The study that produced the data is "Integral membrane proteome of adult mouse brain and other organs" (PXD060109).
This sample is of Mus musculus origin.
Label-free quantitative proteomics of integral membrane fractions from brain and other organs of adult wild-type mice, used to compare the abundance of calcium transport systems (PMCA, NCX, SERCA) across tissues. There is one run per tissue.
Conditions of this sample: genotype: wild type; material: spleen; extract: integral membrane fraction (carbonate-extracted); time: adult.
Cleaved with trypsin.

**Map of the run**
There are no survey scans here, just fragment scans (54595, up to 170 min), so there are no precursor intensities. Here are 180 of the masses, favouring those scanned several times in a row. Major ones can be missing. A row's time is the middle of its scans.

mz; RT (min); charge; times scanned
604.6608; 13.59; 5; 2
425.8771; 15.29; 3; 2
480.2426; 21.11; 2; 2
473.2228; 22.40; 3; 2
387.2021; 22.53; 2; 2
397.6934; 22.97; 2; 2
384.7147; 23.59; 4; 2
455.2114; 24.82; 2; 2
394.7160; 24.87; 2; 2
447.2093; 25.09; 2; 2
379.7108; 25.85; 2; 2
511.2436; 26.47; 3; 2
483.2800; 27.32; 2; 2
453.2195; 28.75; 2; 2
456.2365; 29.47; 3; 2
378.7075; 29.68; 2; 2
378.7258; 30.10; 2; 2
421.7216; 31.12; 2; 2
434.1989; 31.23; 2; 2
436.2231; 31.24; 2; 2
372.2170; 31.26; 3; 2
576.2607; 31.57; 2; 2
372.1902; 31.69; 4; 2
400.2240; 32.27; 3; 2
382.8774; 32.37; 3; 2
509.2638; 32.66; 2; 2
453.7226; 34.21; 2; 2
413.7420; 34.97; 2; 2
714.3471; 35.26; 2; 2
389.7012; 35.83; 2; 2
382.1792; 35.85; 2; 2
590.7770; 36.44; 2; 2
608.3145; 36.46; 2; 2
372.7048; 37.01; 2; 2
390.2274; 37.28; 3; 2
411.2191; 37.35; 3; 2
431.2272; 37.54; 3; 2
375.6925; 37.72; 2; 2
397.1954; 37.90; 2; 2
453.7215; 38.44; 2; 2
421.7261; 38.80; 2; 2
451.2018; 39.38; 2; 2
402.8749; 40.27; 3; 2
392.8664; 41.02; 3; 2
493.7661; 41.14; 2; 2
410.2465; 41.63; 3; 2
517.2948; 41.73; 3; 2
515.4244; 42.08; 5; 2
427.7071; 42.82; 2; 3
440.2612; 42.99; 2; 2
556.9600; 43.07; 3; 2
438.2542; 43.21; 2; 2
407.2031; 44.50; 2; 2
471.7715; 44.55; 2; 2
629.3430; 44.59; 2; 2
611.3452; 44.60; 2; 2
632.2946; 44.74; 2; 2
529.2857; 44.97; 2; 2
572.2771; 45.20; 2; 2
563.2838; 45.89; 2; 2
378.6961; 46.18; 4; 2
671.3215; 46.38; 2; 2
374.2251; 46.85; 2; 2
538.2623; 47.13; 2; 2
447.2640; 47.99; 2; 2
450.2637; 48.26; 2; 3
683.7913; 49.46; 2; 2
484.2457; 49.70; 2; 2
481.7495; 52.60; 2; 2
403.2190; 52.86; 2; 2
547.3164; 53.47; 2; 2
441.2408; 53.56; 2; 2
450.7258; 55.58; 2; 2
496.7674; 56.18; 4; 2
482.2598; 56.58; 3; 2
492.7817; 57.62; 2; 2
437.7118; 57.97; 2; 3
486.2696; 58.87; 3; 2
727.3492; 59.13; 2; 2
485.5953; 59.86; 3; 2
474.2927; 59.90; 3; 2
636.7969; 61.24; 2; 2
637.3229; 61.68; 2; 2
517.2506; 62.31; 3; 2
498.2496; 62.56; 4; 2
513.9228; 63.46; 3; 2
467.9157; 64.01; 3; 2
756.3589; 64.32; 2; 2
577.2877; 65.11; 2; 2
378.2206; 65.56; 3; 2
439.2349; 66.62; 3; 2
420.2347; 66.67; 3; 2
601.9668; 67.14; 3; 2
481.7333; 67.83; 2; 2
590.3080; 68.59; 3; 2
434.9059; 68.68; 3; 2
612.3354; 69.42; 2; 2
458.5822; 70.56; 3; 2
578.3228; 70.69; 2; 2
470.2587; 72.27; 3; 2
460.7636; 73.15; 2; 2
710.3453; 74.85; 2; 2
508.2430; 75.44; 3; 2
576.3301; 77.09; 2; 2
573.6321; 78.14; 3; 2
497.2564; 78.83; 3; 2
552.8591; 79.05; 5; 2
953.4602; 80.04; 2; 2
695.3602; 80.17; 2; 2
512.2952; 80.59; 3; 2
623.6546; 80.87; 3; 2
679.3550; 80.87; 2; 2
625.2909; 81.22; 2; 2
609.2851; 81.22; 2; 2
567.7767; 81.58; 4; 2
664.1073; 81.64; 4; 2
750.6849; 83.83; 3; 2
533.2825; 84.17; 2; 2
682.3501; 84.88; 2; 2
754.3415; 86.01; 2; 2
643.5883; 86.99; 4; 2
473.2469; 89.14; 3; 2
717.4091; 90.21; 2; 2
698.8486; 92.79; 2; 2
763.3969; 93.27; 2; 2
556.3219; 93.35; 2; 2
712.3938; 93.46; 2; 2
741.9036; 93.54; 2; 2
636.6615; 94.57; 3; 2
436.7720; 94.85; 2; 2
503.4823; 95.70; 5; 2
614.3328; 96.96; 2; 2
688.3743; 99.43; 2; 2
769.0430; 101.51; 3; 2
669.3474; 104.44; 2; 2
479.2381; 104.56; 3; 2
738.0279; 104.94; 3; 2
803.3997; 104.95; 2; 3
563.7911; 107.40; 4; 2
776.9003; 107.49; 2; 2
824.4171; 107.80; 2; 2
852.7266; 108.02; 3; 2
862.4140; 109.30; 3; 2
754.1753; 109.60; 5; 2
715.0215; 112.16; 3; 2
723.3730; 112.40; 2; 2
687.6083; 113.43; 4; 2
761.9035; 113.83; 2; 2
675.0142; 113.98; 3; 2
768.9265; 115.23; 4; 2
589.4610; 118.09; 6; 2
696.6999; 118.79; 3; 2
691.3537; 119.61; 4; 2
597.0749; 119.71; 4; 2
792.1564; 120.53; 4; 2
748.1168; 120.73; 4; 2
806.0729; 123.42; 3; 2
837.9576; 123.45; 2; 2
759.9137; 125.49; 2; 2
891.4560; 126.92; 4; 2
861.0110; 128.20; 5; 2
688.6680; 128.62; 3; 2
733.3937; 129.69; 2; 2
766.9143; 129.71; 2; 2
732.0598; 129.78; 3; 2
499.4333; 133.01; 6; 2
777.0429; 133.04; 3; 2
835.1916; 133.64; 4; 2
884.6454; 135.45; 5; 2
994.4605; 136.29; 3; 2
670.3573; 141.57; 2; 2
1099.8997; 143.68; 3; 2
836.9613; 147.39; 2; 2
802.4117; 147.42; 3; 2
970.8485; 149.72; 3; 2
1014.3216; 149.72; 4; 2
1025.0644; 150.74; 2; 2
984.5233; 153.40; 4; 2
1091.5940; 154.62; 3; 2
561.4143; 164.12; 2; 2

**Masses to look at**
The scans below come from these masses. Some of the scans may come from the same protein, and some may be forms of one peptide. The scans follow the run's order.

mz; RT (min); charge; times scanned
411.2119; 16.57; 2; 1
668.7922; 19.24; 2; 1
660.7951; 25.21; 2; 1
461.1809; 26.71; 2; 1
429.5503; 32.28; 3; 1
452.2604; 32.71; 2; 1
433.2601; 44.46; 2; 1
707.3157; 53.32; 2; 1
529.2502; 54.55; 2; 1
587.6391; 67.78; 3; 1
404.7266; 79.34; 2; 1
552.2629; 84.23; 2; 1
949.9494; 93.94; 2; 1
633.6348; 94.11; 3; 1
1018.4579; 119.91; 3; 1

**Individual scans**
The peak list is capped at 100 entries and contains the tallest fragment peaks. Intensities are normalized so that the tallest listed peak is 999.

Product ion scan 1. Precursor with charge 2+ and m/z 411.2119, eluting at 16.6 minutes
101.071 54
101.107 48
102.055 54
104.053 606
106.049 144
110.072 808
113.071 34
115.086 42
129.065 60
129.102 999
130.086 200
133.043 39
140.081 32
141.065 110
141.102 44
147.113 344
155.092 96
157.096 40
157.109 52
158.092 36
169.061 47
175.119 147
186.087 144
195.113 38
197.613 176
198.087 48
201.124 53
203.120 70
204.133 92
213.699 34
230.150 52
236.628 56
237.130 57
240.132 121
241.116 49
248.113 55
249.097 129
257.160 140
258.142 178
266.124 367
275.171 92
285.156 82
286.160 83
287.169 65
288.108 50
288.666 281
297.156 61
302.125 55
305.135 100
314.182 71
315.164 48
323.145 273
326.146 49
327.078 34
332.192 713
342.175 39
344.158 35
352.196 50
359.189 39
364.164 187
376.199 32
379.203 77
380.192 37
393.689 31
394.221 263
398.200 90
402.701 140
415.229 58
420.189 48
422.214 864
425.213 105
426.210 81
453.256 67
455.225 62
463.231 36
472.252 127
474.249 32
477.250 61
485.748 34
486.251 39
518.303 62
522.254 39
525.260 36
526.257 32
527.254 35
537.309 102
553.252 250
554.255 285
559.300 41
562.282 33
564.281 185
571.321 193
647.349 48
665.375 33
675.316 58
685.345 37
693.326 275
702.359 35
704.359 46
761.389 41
Peaks accounted for: a1 = 101.107, imm E = 102.055, y1-H2O = 129.102, y1-NH3 = 130.086, imm C(cam) = 133.043, y1 = 147.113, y2 = 204.133, a2 = 230.150, b2-H2O = 240.132, b2-NH3 = 241.116, b2 = 258.142, b3 = 359.189, y3 = 364.164, precursor-NH3(2+) = 402.701, y4 = 463.231, y5 = 564.281, b6 = 675.316, y6 = 693.326
Matches:
1. KETVC[Carbamidomethyl]GK	0.99

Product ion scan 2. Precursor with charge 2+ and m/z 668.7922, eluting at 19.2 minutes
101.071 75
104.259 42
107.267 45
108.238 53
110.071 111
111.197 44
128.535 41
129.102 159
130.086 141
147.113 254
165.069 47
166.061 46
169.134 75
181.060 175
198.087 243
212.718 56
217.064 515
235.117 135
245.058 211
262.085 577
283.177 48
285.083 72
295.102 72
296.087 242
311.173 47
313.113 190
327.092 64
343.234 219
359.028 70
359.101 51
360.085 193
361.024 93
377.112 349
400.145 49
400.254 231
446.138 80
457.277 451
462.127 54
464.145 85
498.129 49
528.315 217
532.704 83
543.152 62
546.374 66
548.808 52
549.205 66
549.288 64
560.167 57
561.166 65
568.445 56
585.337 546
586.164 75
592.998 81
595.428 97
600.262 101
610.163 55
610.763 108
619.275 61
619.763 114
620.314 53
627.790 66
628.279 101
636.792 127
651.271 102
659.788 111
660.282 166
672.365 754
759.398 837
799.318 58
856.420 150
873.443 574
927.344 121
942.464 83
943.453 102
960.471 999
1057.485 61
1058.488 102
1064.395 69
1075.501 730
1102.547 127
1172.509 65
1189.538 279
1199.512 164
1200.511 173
Peaks accounted for: y1-H2O = 129.102, y1-NH3 = 130.086, y1 = 147.113, b2-CH4SO = 198.087, b2-NH3 = 245.058, b2 = 262.085, GGPV internal = 311.173, b3-CH4SO = 313.113, y3 = 343.234, b3-H2O = 359.101, b3-NH3 = 360.085, b3 = 377.112, b4-CH4SO = 400.145, y4 = 400.254, b4-H2O = 446.138, y5 = 457.277, b4 = 464.145, y6 = 528.315, b5-H2O = 560.167, b5-NH3 = 561.166, y7 = 585.337, precursor-CH4SO(2+) = 636.792, precursor-H2O(2+) = 659.788, precursor-NH3(2+) = 660.282, y8 = 672.365, y9 = 759.398, y10-NH3 = 856.420, y10 = 873.443, y11-H2O = 942.464, y11-NH3 = 943.453, y11 = 960.471, y12-H2O = 1057.485, y12-NH3 = 1058.488, y12 = 1075.501, y13-NH3 = 1172.509, y13 = 1189.538
Matches:
1. M[Oxidation]NDSNSSGAGGPVK	0.99

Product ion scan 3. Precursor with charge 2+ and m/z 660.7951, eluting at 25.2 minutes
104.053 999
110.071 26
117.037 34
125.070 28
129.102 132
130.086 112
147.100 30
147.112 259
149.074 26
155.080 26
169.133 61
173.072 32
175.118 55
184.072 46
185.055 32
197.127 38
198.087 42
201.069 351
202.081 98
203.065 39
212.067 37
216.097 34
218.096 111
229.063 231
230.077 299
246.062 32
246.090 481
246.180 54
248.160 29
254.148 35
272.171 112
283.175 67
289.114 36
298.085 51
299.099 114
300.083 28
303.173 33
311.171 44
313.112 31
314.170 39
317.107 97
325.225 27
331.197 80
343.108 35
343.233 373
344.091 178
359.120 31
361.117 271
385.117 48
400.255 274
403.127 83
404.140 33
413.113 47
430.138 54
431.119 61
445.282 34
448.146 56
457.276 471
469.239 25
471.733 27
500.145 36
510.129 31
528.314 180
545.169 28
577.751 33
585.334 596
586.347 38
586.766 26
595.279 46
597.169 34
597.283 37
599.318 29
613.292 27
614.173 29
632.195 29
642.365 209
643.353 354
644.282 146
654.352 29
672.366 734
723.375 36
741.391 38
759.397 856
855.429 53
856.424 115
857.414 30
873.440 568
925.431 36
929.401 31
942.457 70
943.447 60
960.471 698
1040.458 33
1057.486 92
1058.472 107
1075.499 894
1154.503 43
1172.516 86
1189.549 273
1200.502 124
Against scan 2, this peptide measures about 15.99 Da lighter. The peaks in common include scan 2's y6, y7, y8, y9, y10, y11, y12 and y13. Shifted by that mass: scan 2's b2 to 246.090, b3 to 361.117, b4 to 448.146.
Peaks accounted for: imm M = 104.053, y1-H2O = 129.102, y1-NH3 = 130.086, y1 = 147.112, GP internal = 155.080, PV-CO internal = 169.133, SN-H2O internal = 184.072, DS-H2O internal = 185.055, PV internal = 197.127, SGA-H2O internal = 198.087, SN internal = 202.081, DS internal = 203.065, SGA internal = 216.097, a2 = 218.096, b2-NH3 = 229.063, ND internal = 230.077, b2 = 246.090, y2 = 246.180, GPV internal = 254.148, SNS internal = 289.114, NDS-H2O internal = 299.099, GGPV internal = 311.171, NDS internal = 317.107, y3-H2O = 325.225, b3-H2O = 343.108, y3 = 343.233, b3-NH3 = 344.091, b3 = 361.117, y4 = 400.255, DSNS internal = 404.140, b4-H2O = 430.138, b4-NH3 = 431.119, b4 = 448.146, y5 = 457.276, y11-H2O(2+) = 471.733, y6 = 528.314, b5-NH3 = 545.169, y7 = 585.334, y13-NH3(2+) = 586.766, y13(2+) = 595.279, b6-NH3 = 632.195, y8-H2O = 654.352, y8 = 672.366, y9-H2O = 741.391, y9 = 759.397, y10-H2O = 855.429, y10 = 873.440, y11-H2O = 942.457, y11-NH3 = 943.447, y11 = 960.471, y12-H2O = 1057.486, y12-NH3 = 1058.472, y12 = 1075.499, y13-NH3 = 1172.516, y13 = 1189.549
Matches:
1. MNDSNSSGAGGPVK	0.99

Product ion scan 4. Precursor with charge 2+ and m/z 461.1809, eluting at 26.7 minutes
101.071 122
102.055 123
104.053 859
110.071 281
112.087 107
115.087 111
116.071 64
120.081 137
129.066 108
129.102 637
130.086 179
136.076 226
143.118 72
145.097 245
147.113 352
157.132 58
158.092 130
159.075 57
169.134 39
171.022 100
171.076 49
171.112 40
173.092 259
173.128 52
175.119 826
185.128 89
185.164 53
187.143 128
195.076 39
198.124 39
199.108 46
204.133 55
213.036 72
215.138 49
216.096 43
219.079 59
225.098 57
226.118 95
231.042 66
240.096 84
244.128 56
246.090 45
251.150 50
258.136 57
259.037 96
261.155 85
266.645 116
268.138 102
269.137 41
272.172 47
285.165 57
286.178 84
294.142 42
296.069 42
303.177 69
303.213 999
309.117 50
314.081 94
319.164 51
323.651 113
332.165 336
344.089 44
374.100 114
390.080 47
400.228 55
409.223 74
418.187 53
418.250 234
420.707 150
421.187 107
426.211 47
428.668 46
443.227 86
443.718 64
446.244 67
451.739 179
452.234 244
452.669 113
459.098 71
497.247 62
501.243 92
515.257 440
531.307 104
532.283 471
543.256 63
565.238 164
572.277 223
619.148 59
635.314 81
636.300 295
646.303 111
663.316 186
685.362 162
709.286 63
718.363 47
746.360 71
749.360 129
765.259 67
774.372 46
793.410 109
Peaks accounted for: none made
Matches: no peptide assigned

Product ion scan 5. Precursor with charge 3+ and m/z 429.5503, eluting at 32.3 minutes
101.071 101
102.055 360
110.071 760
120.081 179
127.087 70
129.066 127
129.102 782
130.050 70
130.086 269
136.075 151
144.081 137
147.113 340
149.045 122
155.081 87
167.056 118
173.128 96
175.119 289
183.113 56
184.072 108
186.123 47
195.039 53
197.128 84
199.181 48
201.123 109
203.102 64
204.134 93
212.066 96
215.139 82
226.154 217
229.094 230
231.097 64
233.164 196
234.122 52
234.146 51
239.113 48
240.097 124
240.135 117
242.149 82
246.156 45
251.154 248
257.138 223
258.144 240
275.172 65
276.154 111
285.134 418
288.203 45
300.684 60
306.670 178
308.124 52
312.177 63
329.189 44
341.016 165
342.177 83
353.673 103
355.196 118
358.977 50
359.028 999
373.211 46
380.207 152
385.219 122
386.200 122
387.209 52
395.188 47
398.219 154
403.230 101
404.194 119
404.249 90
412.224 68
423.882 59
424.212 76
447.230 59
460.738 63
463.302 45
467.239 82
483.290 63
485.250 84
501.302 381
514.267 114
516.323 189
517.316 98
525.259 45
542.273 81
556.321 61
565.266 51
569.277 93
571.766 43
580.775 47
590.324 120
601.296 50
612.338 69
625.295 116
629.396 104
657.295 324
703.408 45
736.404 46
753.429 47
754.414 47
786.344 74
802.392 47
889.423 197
Peaks accounted for: imm E = 102.055, imm H = 110.071, imm F = 120.081, y1-H2O = 129.102, y1-NH3 = 130.086, y1 = 147.113, b4-H2O(2+) = 234.122, y4-H2O(2+) = 242.149, y4(2+) = 251.154, a2 = 257.138, y2-H2O = 258.144, y2 = 276.154, b2 = 285.134, y5-H2O(2+) = 306.670, EPK internal = 355.196, b3-H2O = 380.207, b3 = 398.219, y3 = 404.249, b4-H2O = 467.239, y4-H2O = 483.290, b4 = 485.250, y4 = 501.302, b5 = 542.273, y5-H2O = 612.338, b6 = 657.295, b7 = 786.344, y7 = 802.392, y8 = 889.423
Matches:
1. HFISGDEPKEK	0.99

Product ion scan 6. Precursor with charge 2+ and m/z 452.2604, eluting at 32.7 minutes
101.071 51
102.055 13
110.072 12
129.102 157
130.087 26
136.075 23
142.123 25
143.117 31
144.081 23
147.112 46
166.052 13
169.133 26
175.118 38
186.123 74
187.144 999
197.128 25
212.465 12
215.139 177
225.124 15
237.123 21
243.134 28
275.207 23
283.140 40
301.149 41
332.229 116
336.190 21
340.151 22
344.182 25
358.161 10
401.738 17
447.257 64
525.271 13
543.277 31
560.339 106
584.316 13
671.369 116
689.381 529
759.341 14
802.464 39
Peaks accounted for: imm E = 102.055, y1-H2O = 129.102, y1-NH3 = 130.087, y1 = 147.112, GK internal = 186.123, a2 = 187.144, b2-H2O = 197.128, b2 = 215.139, IE-H2O internal = 225.124, IE internal = 243.134, y2 = 275.207, DGK internal = 301.149, y3 = 332.229, y6-H2O(2+) = 336.190, ELD-H2O internal = 340.151, b3 = 344.182, ELD internal = 358.161, y7(2+) = 401.738, y4 = 447.257, y5 = 560.339, y6-H2O = 671.369, y6 = 689.381, y7 = 802.464
Matches:
1. TIELDGKK	0.99

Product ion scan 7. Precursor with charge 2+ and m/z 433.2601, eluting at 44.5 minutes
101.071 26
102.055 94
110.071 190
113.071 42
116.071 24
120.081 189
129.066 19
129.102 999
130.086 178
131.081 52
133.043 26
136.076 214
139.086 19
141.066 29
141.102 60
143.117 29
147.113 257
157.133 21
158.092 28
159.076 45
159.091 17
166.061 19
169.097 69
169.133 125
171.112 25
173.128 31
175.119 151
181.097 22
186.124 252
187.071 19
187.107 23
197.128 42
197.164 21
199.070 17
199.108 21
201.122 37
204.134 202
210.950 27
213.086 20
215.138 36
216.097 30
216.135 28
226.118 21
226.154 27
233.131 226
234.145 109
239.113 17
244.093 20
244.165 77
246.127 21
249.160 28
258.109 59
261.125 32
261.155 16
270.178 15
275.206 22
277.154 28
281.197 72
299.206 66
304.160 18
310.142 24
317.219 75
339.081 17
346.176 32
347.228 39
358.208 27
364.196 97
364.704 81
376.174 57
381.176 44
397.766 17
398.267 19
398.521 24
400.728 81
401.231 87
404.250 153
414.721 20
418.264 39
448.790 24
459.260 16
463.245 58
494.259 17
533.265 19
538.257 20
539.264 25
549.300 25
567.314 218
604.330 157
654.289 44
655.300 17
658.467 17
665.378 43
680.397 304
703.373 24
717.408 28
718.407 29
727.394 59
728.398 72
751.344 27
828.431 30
Peaks accounted for: y1-H2O = 129.102, y1-NH3 = 130.086, imm Y = 136.076, y1 = 147.113, b2-NH3 = 169.097, b2 = 186.124, y2-NH3 = 187.107, y2 = 204.134, b3-H2O = 281.197, b3 = 299.206, y3 = 317.219, y4 = 404.250, b5 = 549.300, y5 = 567.314, y6 = 680.397
Matches:
1. GKLYSLGK	0.99

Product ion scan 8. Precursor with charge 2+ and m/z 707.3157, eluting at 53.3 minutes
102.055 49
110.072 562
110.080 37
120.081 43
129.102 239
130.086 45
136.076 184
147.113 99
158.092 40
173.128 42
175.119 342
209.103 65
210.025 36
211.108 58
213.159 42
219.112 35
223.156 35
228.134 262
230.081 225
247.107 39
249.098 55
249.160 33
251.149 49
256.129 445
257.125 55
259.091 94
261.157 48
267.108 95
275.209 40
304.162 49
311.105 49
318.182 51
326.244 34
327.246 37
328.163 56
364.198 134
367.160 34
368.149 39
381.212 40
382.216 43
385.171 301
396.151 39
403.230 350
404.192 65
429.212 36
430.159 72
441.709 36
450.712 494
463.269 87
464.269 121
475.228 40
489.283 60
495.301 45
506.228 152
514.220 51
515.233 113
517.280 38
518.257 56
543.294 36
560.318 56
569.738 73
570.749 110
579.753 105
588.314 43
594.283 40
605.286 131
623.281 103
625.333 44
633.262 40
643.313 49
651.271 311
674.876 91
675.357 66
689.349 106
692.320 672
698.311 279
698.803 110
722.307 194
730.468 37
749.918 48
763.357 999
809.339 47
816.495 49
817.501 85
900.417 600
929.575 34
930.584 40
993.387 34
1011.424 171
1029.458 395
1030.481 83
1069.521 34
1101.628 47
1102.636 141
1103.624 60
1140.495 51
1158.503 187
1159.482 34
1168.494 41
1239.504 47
Peaks accounted for: imm E = 102.055, imm H = 110.072, y1-NH3 = 158.092, y1 = 175.119, HA internal = 209.103, a2 = 228.134, EH-H2O internal = 249.098, b2 = 256.129, EE internal = 259.091, EH internal = 267.108, y2 = 304.162, b3-H2O = 367.160, b3-NH3 = 368.149, b3 = 385.171, EEH internal = 396.151, y3 = 403.230, y8-H2O(2+) = 441.709, y8(2+) = 450.712, y9-H2O(2+) = 506.228, b4 = 514.220, y9(2+) = 515.233, y4 = 518.257, y10-H2O(2+) = 570.749, y10(2+) = 579.753, y5 = 605.286, a5 = 623.281, b5-H2O = 633.262, b5 = 651.271, y6 = 692.320, precursor-H2O(2+) = 698.311, precursor-NH3(2+) = 698.803, b6 = 722.307, y7 = 763.357, b7 = 809.339, y8 = 900.417, b9-H2O = 993.387, y9 = 1029.458, y10-H2O = 1140.495, y10 = 1158.503, b11 = 1239.504
Matches:
1. [Formyl]-NIEEHASSDVER	0.85

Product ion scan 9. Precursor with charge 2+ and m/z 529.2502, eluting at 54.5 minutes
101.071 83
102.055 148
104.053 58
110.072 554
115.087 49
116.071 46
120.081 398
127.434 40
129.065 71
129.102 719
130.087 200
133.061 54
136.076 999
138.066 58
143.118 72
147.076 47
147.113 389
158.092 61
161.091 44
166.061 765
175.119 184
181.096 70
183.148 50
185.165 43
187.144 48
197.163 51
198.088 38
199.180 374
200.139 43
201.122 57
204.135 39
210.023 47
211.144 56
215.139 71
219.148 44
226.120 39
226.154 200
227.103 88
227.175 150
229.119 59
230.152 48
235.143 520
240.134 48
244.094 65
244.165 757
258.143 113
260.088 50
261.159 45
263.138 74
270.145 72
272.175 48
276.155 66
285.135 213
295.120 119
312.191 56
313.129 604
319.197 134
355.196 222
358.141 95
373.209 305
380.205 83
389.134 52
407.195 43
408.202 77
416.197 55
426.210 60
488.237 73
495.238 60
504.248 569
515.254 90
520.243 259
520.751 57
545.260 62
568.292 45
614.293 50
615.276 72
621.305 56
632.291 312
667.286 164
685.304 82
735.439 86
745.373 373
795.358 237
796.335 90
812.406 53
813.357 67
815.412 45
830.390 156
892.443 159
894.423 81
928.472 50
Peaks accounted for: imm E = 102.055, imm H = 110.072, imm F = 120.081, y1-H2O = 129.102, y1-NH3 = 130.087, a1 = 138.066, y1 = 147.113, b1 = 166.061, IS internal = 201.122, y2-H2O = 226.154, EP internal = 227.103, ISG-H2O internal = 240.134, y2 = 244.165, ISG internal = 258.143, SGD internal = 260.088, FI internal = 261.159, a2 = 285.135, b2-H2O = 295.120, b2 = 313.129, y3-H2O = 355.196, y3 = 373.209, SGDE internal = 389.134, b3-H2O = 408.202, b3 = 426.210, y4 = 488.237, b4-H2O = 495.238, precursor-H2O(2+) = 520.243, y5 = 545.260, y6 = 632.291, b6-H2O = 667.286, b6 = 685.304, y7 = 745.373, b7-H2O = 796.335, y8 = 892.443
Matches:
1. [Formyl]-HFISGDEPK	0.90

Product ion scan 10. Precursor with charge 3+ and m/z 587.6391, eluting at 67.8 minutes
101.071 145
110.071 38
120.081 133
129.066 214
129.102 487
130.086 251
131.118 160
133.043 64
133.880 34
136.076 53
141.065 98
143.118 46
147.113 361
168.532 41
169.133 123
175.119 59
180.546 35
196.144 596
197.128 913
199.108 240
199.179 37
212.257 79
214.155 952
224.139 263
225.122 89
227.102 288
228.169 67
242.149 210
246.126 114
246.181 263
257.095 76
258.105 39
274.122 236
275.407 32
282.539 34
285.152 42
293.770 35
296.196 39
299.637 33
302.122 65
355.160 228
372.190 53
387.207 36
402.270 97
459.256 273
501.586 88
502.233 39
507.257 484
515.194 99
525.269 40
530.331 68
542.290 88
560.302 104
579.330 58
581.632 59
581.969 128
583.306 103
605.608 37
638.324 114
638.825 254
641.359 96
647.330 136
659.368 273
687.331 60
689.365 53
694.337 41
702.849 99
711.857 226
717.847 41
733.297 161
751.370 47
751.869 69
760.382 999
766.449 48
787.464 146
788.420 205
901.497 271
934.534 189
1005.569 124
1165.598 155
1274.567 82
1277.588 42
Peaks accounted for: a1 = 101.071, imm F = 120.081, y1-H2O = 129.102, y1-NH3 = 130.086, imm C(cam) = 133.043, y1 = 147.113, PE-CO internal = 199.108, a2 = 214.155, b2-H2O = 224.139, b2-NH3 = 225.122, PE internal = 227.102, y2-H2O = 228.169, b2 = 242.149, y2 = 246.181, PEQ internal = 355.160, y4 = 402.270, y8-NH3(2+) = 459.256, y13(3+) = 507.257, PEQC[Carbamidomethyl] internal = 515.194, y5 = 530.331, precursor-H2O(3+) = 581.632, precursor-NH3(3+) = 581.969, y10(2+) = 583.306, y11-H2O(2+) = 638.324, y11-NH3(2+) = 638.825, y6-H2O = 641.359, y11(2+) = 647.330, y6 = 659.368, y12-H2O(2+) = 702.849, y12(2+) = 711.857, PEQC[Carbamidomethyl]AF internal = 733.297, y13-H2O(2+) = 751.370, y13-NH3(2+) = 751.869, y13(2+) = 760.382, y7 = 787.464, y8 = 934.534, y9 = 1005.569, y10 = 1165.598
Matches:
1. QLPEQC[Carbamidomethyl]AFKEQGVVK	0.99

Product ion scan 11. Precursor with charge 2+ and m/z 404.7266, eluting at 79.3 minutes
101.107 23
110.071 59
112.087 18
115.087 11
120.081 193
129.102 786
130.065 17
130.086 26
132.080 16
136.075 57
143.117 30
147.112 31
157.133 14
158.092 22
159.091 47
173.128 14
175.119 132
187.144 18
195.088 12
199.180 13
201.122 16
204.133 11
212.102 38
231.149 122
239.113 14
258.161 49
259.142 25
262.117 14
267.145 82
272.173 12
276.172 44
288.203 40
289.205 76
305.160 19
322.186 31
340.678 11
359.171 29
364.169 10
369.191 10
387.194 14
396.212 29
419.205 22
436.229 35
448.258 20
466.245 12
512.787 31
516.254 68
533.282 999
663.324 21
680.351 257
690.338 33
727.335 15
Peaks accounted for: none made
Matches: unassigned

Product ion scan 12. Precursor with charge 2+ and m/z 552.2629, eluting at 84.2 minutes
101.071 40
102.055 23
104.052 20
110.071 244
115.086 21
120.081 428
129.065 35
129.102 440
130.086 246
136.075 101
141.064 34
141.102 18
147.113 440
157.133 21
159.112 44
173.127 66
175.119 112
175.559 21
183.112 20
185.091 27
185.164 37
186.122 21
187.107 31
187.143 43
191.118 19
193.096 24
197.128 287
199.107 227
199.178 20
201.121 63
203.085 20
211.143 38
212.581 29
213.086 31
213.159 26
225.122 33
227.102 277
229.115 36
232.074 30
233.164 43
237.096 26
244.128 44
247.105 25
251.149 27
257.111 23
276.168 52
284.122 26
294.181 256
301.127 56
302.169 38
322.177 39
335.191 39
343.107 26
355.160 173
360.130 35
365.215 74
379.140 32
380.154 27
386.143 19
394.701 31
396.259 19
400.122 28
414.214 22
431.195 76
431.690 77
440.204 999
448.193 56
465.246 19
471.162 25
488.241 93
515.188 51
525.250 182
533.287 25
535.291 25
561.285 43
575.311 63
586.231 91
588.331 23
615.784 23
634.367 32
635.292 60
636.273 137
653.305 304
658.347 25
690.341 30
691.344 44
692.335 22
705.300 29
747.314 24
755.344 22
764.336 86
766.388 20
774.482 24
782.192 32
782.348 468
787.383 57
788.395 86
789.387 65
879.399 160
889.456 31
Peaks accounted for: imm Q = 101.071, imm E = 102.055, imm F = 120.081, y1-H2O = 129.102, y1-NH3 = 130.086, y1 = 147.113, a2 = 197.128, PE-CO internal = 199.107, LP internal = 211.143, b2 = 225.122, PE internal = 227.102, C[Carbamidomethyl]A internal = 232.074, y2-H2O = 276.168, y2 = 294.181, b3 = 322.177, PEQ internal = 355.160, QC[Carbamidomethyl]A internal = 360.130, y3 = 365.215, C[Carbamidomethyl]AF internal = 379.140, y7-H2O(2+) = 431.195, y7-NH3(2+) = 431.690, y7(2+) = 440.204, PEQC[Carbamidomethyl] internal = 515.188, y4 = 525.250, PEQC[Carbamidomethyl]A internal = 586.231, y5-NH3 = 636.273, y5 = 653.305, y6-H2O = 764.336, y6 = 782.348, y7 = 879.399
Matches:
1. [Gln->pyro-Glu]-QLPEQC[Carbamidomethyl]AFK	0.99

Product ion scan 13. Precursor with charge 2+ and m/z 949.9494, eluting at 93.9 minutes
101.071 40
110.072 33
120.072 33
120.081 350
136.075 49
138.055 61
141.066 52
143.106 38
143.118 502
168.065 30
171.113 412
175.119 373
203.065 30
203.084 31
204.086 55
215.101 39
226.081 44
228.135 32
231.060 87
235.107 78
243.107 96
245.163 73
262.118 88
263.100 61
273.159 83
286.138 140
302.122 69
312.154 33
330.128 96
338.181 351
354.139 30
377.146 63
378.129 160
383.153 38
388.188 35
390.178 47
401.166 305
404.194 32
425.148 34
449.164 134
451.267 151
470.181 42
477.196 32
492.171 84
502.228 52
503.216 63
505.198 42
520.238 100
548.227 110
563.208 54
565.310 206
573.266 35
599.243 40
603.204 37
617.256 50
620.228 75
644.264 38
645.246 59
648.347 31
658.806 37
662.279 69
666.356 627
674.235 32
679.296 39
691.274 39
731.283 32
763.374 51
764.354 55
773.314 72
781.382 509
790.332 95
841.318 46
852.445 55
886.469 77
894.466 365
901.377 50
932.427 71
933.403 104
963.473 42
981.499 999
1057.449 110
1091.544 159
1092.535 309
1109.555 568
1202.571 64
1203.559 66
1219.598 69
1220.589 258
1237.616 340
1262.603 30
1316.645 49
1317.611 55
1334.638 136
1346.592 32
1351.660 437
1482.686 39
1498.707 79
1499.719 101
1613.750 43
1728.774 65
Peaks accounted for: imm Q = 101.071, imm F = 120.081, imm Y = 136.075, a2 = 143.118, b2 = 171.113, y1 = 175.119, DD-CO internal = 203.065, VD internal = 215.101, NL internal = 228.135, DD internal = 231.060, DF-CO internal = 235.107, NQ internal = 243.107, FN internal = 262.118, DF internal = 263.100, b3 = 286.138, VDD internal = 330.128, y2 = 338.181, DFN internal = 377.146, DDF internal = 378.129, b4-H2O = 383.153, FNQ internal = 390.178, b4 = 401.166, y3 = 451.267, VDDF internal = 477.196, DDFN internal = 492.171, y4 = 565.310, b6-H2O = 644.264, b6-NH3 = 645.246, y5-H2O = 648.347, b6 = 662.279, y5 = 666.356, y6-H2O = 763.374, y6-NH3 = 764.354, b7-NH3 = 773.314, y6 = 781.382, b7 = 790.332, y7 = 894.466, y8 = 981.499, y9-H2O = 1091.544, y9-NH3 = 1092.535, y9 = 1109.555, y10-H2O = 1219.598, y10-NH3 = 1220.589, y10 = 1237.616, y11-NH3 = 1334.638, y11 = 1351.660, y13 = 1613.750, y14 = 1728.774
Matches:
1. AVDDFNQQSLDTNLYR	0.99

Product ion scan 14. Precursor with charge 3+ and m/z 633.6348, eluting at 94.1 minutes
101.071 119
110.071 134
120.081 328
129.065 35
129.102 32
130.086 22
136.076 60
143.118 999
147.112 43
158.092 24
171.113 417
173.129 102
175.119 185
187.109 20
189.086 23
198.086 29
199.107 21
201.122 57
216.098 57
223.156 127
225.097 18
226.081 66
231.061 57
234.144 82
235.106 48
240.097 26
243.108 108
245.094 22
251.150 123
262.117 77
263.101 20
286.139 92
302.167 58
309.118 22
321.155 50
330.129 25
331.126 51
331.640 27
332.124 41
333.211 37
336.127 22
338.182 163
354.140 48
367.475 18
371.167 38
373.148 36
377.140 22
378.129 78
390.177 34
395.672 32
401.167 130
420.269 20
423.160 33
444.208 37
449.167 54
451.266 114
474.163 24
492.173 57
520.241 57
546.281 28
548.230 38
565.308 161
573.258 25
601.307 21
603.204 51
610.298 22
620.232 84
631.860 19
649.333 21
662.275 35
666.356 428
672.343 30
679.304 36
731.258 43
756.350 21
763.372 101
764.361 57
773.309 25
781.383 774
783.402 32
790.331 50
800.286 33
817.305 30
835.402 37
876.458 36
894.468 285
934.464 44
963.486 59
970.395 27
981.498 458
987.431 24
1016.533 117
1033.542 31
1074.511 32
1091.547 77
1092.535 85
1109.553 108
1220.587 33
Same neutral mass as scan 13, at another charge and at about the same time. Shared peaks include scan 13's y2, y3, y4, y5, y6, y7, y8 and y9.
Peaks accounted for: imm Q = 101.071, imm F = 120.081, imm Y = 136.076, a2 = 143.118, y1-NH3 = 158.092, b2 = 171.113, SL-CO internal = 173.129, y1 = 175.119, QS-H2O internal = 198.086, SL internal = 201.122, QS internal = 216.098, DD internal = 231.061, DF-CO internal = 235.106, NQ internal = 243.108, FN internal = 262.117, DF internal = 263.101, b3 = 286.139, y2-NH3 = 321.155, VDD internal = 330.129, DTN internal = 331.126, y2 = 338.182, NQQ internal = 371.167, DDF internal = 378.129, FNQ internal = 390.177, b4 = 401.167, QSLD internal = 444.208, y3 = 451.266, DDFN internal = 492.173, a5 = 520.241, y9-H2O(2+) = 546.281, b5 = 548.230, y4 = 565.308, y5-NH3 = 649.333, b6 = 662.275, y5 = 666.356, y6-H2O = 763.372, y6-NH3 = 764.361, b7-NH3 = 773.309, y6 = 781.383, b7 = 790.331, y7-H2O = 876.458, y7 = 894.468, y8-H2O = 963.486, y8 = 981.498, y9-H2O = 1091.547, y9-NH3 = 1092.535, y9 = 1109.553, y10-NH3 = 1220.587
Matches:
1. AVDDFNQQSLDTNLYR	0.99

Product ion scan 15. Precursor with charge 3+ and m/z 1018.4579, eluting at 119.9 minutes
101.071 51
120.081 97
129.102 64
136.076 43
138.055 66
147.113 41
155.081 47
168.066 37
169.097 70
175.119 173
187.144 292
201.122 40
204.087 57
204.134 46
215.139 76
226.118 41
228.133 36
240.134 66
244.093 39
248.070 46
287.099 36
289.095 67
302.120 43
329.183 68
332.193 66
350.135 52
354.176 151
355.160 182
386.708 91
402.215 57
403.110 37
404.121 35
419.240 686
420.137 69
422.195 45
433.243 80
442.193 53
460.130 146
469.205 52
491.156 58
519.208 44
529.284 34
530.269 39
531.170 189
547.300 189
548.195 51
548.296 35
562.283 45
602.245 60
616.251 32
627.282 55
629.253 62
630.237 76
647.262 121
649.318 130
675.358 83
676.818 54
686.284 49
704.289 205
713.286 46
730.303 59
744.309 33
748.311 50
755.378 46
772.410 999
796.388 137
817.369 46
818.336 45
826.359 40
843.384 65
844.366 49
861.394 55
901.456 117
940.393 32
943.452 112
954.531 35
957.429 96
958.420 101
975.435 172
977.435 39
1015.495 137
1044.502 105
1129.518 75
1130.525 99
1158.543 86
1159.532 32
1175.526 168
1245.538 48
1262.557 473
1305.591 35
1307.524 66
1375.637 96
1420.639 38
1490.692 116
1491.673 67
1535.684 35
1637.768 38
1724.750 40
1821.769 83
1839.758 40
Peaks accounted for: a1 = 101.071, imm F = 120.081, PG internal = 155.081, PA internal = 169.097, y1 = 175.119, TL-CO internal = 187.144, VT internal = 201.122, TL internal = 215.139, QP internal = 226.118, LN internal = 228.133, PAA internal = 240.134, NE internal = 244.093, SC[Carbamidomethyl] internal = 248.070, b2 = 289.095, TLN internal = 329.183, DSF internal = 350.135, NPAA internal = 354.176, PAAD internal = 355.160, y7(2+) = 386.708, y3-NH3 = 402.215, b3-NH3 = 403.110, C[Carbamidomethyl]NE internal = 404.121, y3 = 419.240, b3 = 420.137, PAADS internal = 442.193, b4-NH3 = 460.130, SC[Carbamidomethyl]NE internal = 491.156, y4-H2O = 529.284, y4-NH3 = 530.269, b5-NH3 = 531.170, y4 = 547.300, b5 = 548.195, b6-H2O = 629.253, b6-NH3 = 630.237, b6 = 647.262, y6 = 675.358, b7-H2O = 730.303, b7 = 748.311, y7-NH3 = 755.378, y7 = 772.410, b8-H2O = 843.384, b8-NH3 = 844.366, b8 = 861.394, y8 = 901.456, b9-H2O = 957.429, b9-NH3 = 958.420, b9 = 975.435, y9 = 1015.495, y10 = 1175.526, y11-NH3 = 1245.538, y11 = 1262.557, y12 = 1375.637, y16-H2O = 1821.769
Matches:
1. QC[Carbamidomethyl]MGAVTLNPAADSFDISC[Carbamidomethyl]NEPGAQPFR	0.99

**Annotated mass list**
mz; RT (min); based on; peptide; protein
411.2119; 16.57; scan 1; KETVC[Carbamidomethyl]GK; Camp
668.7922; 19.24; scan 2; M[Oxidation]NDSNSSGAGGPVK; Rab8b
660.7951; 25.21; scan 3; MNDSNSSGAGGPVK; Rab8b
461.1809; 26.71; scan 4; not assigned; -
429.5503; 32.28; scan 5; HFISGDEPKEK; Cnp
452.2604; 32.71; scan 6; TIELDGKK; Rab8b
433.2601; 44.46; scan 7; GKLYSLGK; Cnp
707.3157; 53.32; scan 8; [Formyl]-NIEEHASSDVER; Rab8b
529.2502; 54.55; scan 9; [Formyl]-HFISGDEPK; Cnp
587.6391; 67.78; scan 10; QLPEQC[Carbamidomethyl]AFKEQGVVK; Camp
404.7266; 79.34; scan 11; not assigned; -
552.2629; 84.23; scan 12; [Gln->pyro-Glu]-QLPEQC[Carbamidomethyl]AFK; Camp
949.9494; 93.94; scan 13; AVDDFNQQSLDTNLYR; Camp
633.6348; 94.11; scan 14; AVDDFNQQSLDTNLYR; Camp
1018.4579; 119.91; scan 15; QC[Carbamidomethyl]MGAVTLNPAADSFDISC[Carbamidomethyl]NEPGAQPFR; Camp

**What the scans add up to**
- Scans 1, 10, 12, 13, 14 and 15: 5 peptides of Cathelicidin antimicrobial peptide (Camp, P51437). These scans cover residues 39-54, 79-85 and 89-131 of its 172 residues.
- Scans 2, 3, 6 and 8: 3 peptides of Ras-related protein Rab-8B (Rab8b, P61028). These scans cover residues 49-56, 105-116 and 177-190 of its 207 residues.
- Scans 5, 7 and 9: 3 peptides of 2',3'-cyclic-nucleotide 3'-phosphodiesterase (Cnp, P16330). These scans cover residues 224-234 and 369-376 of its 420 residues.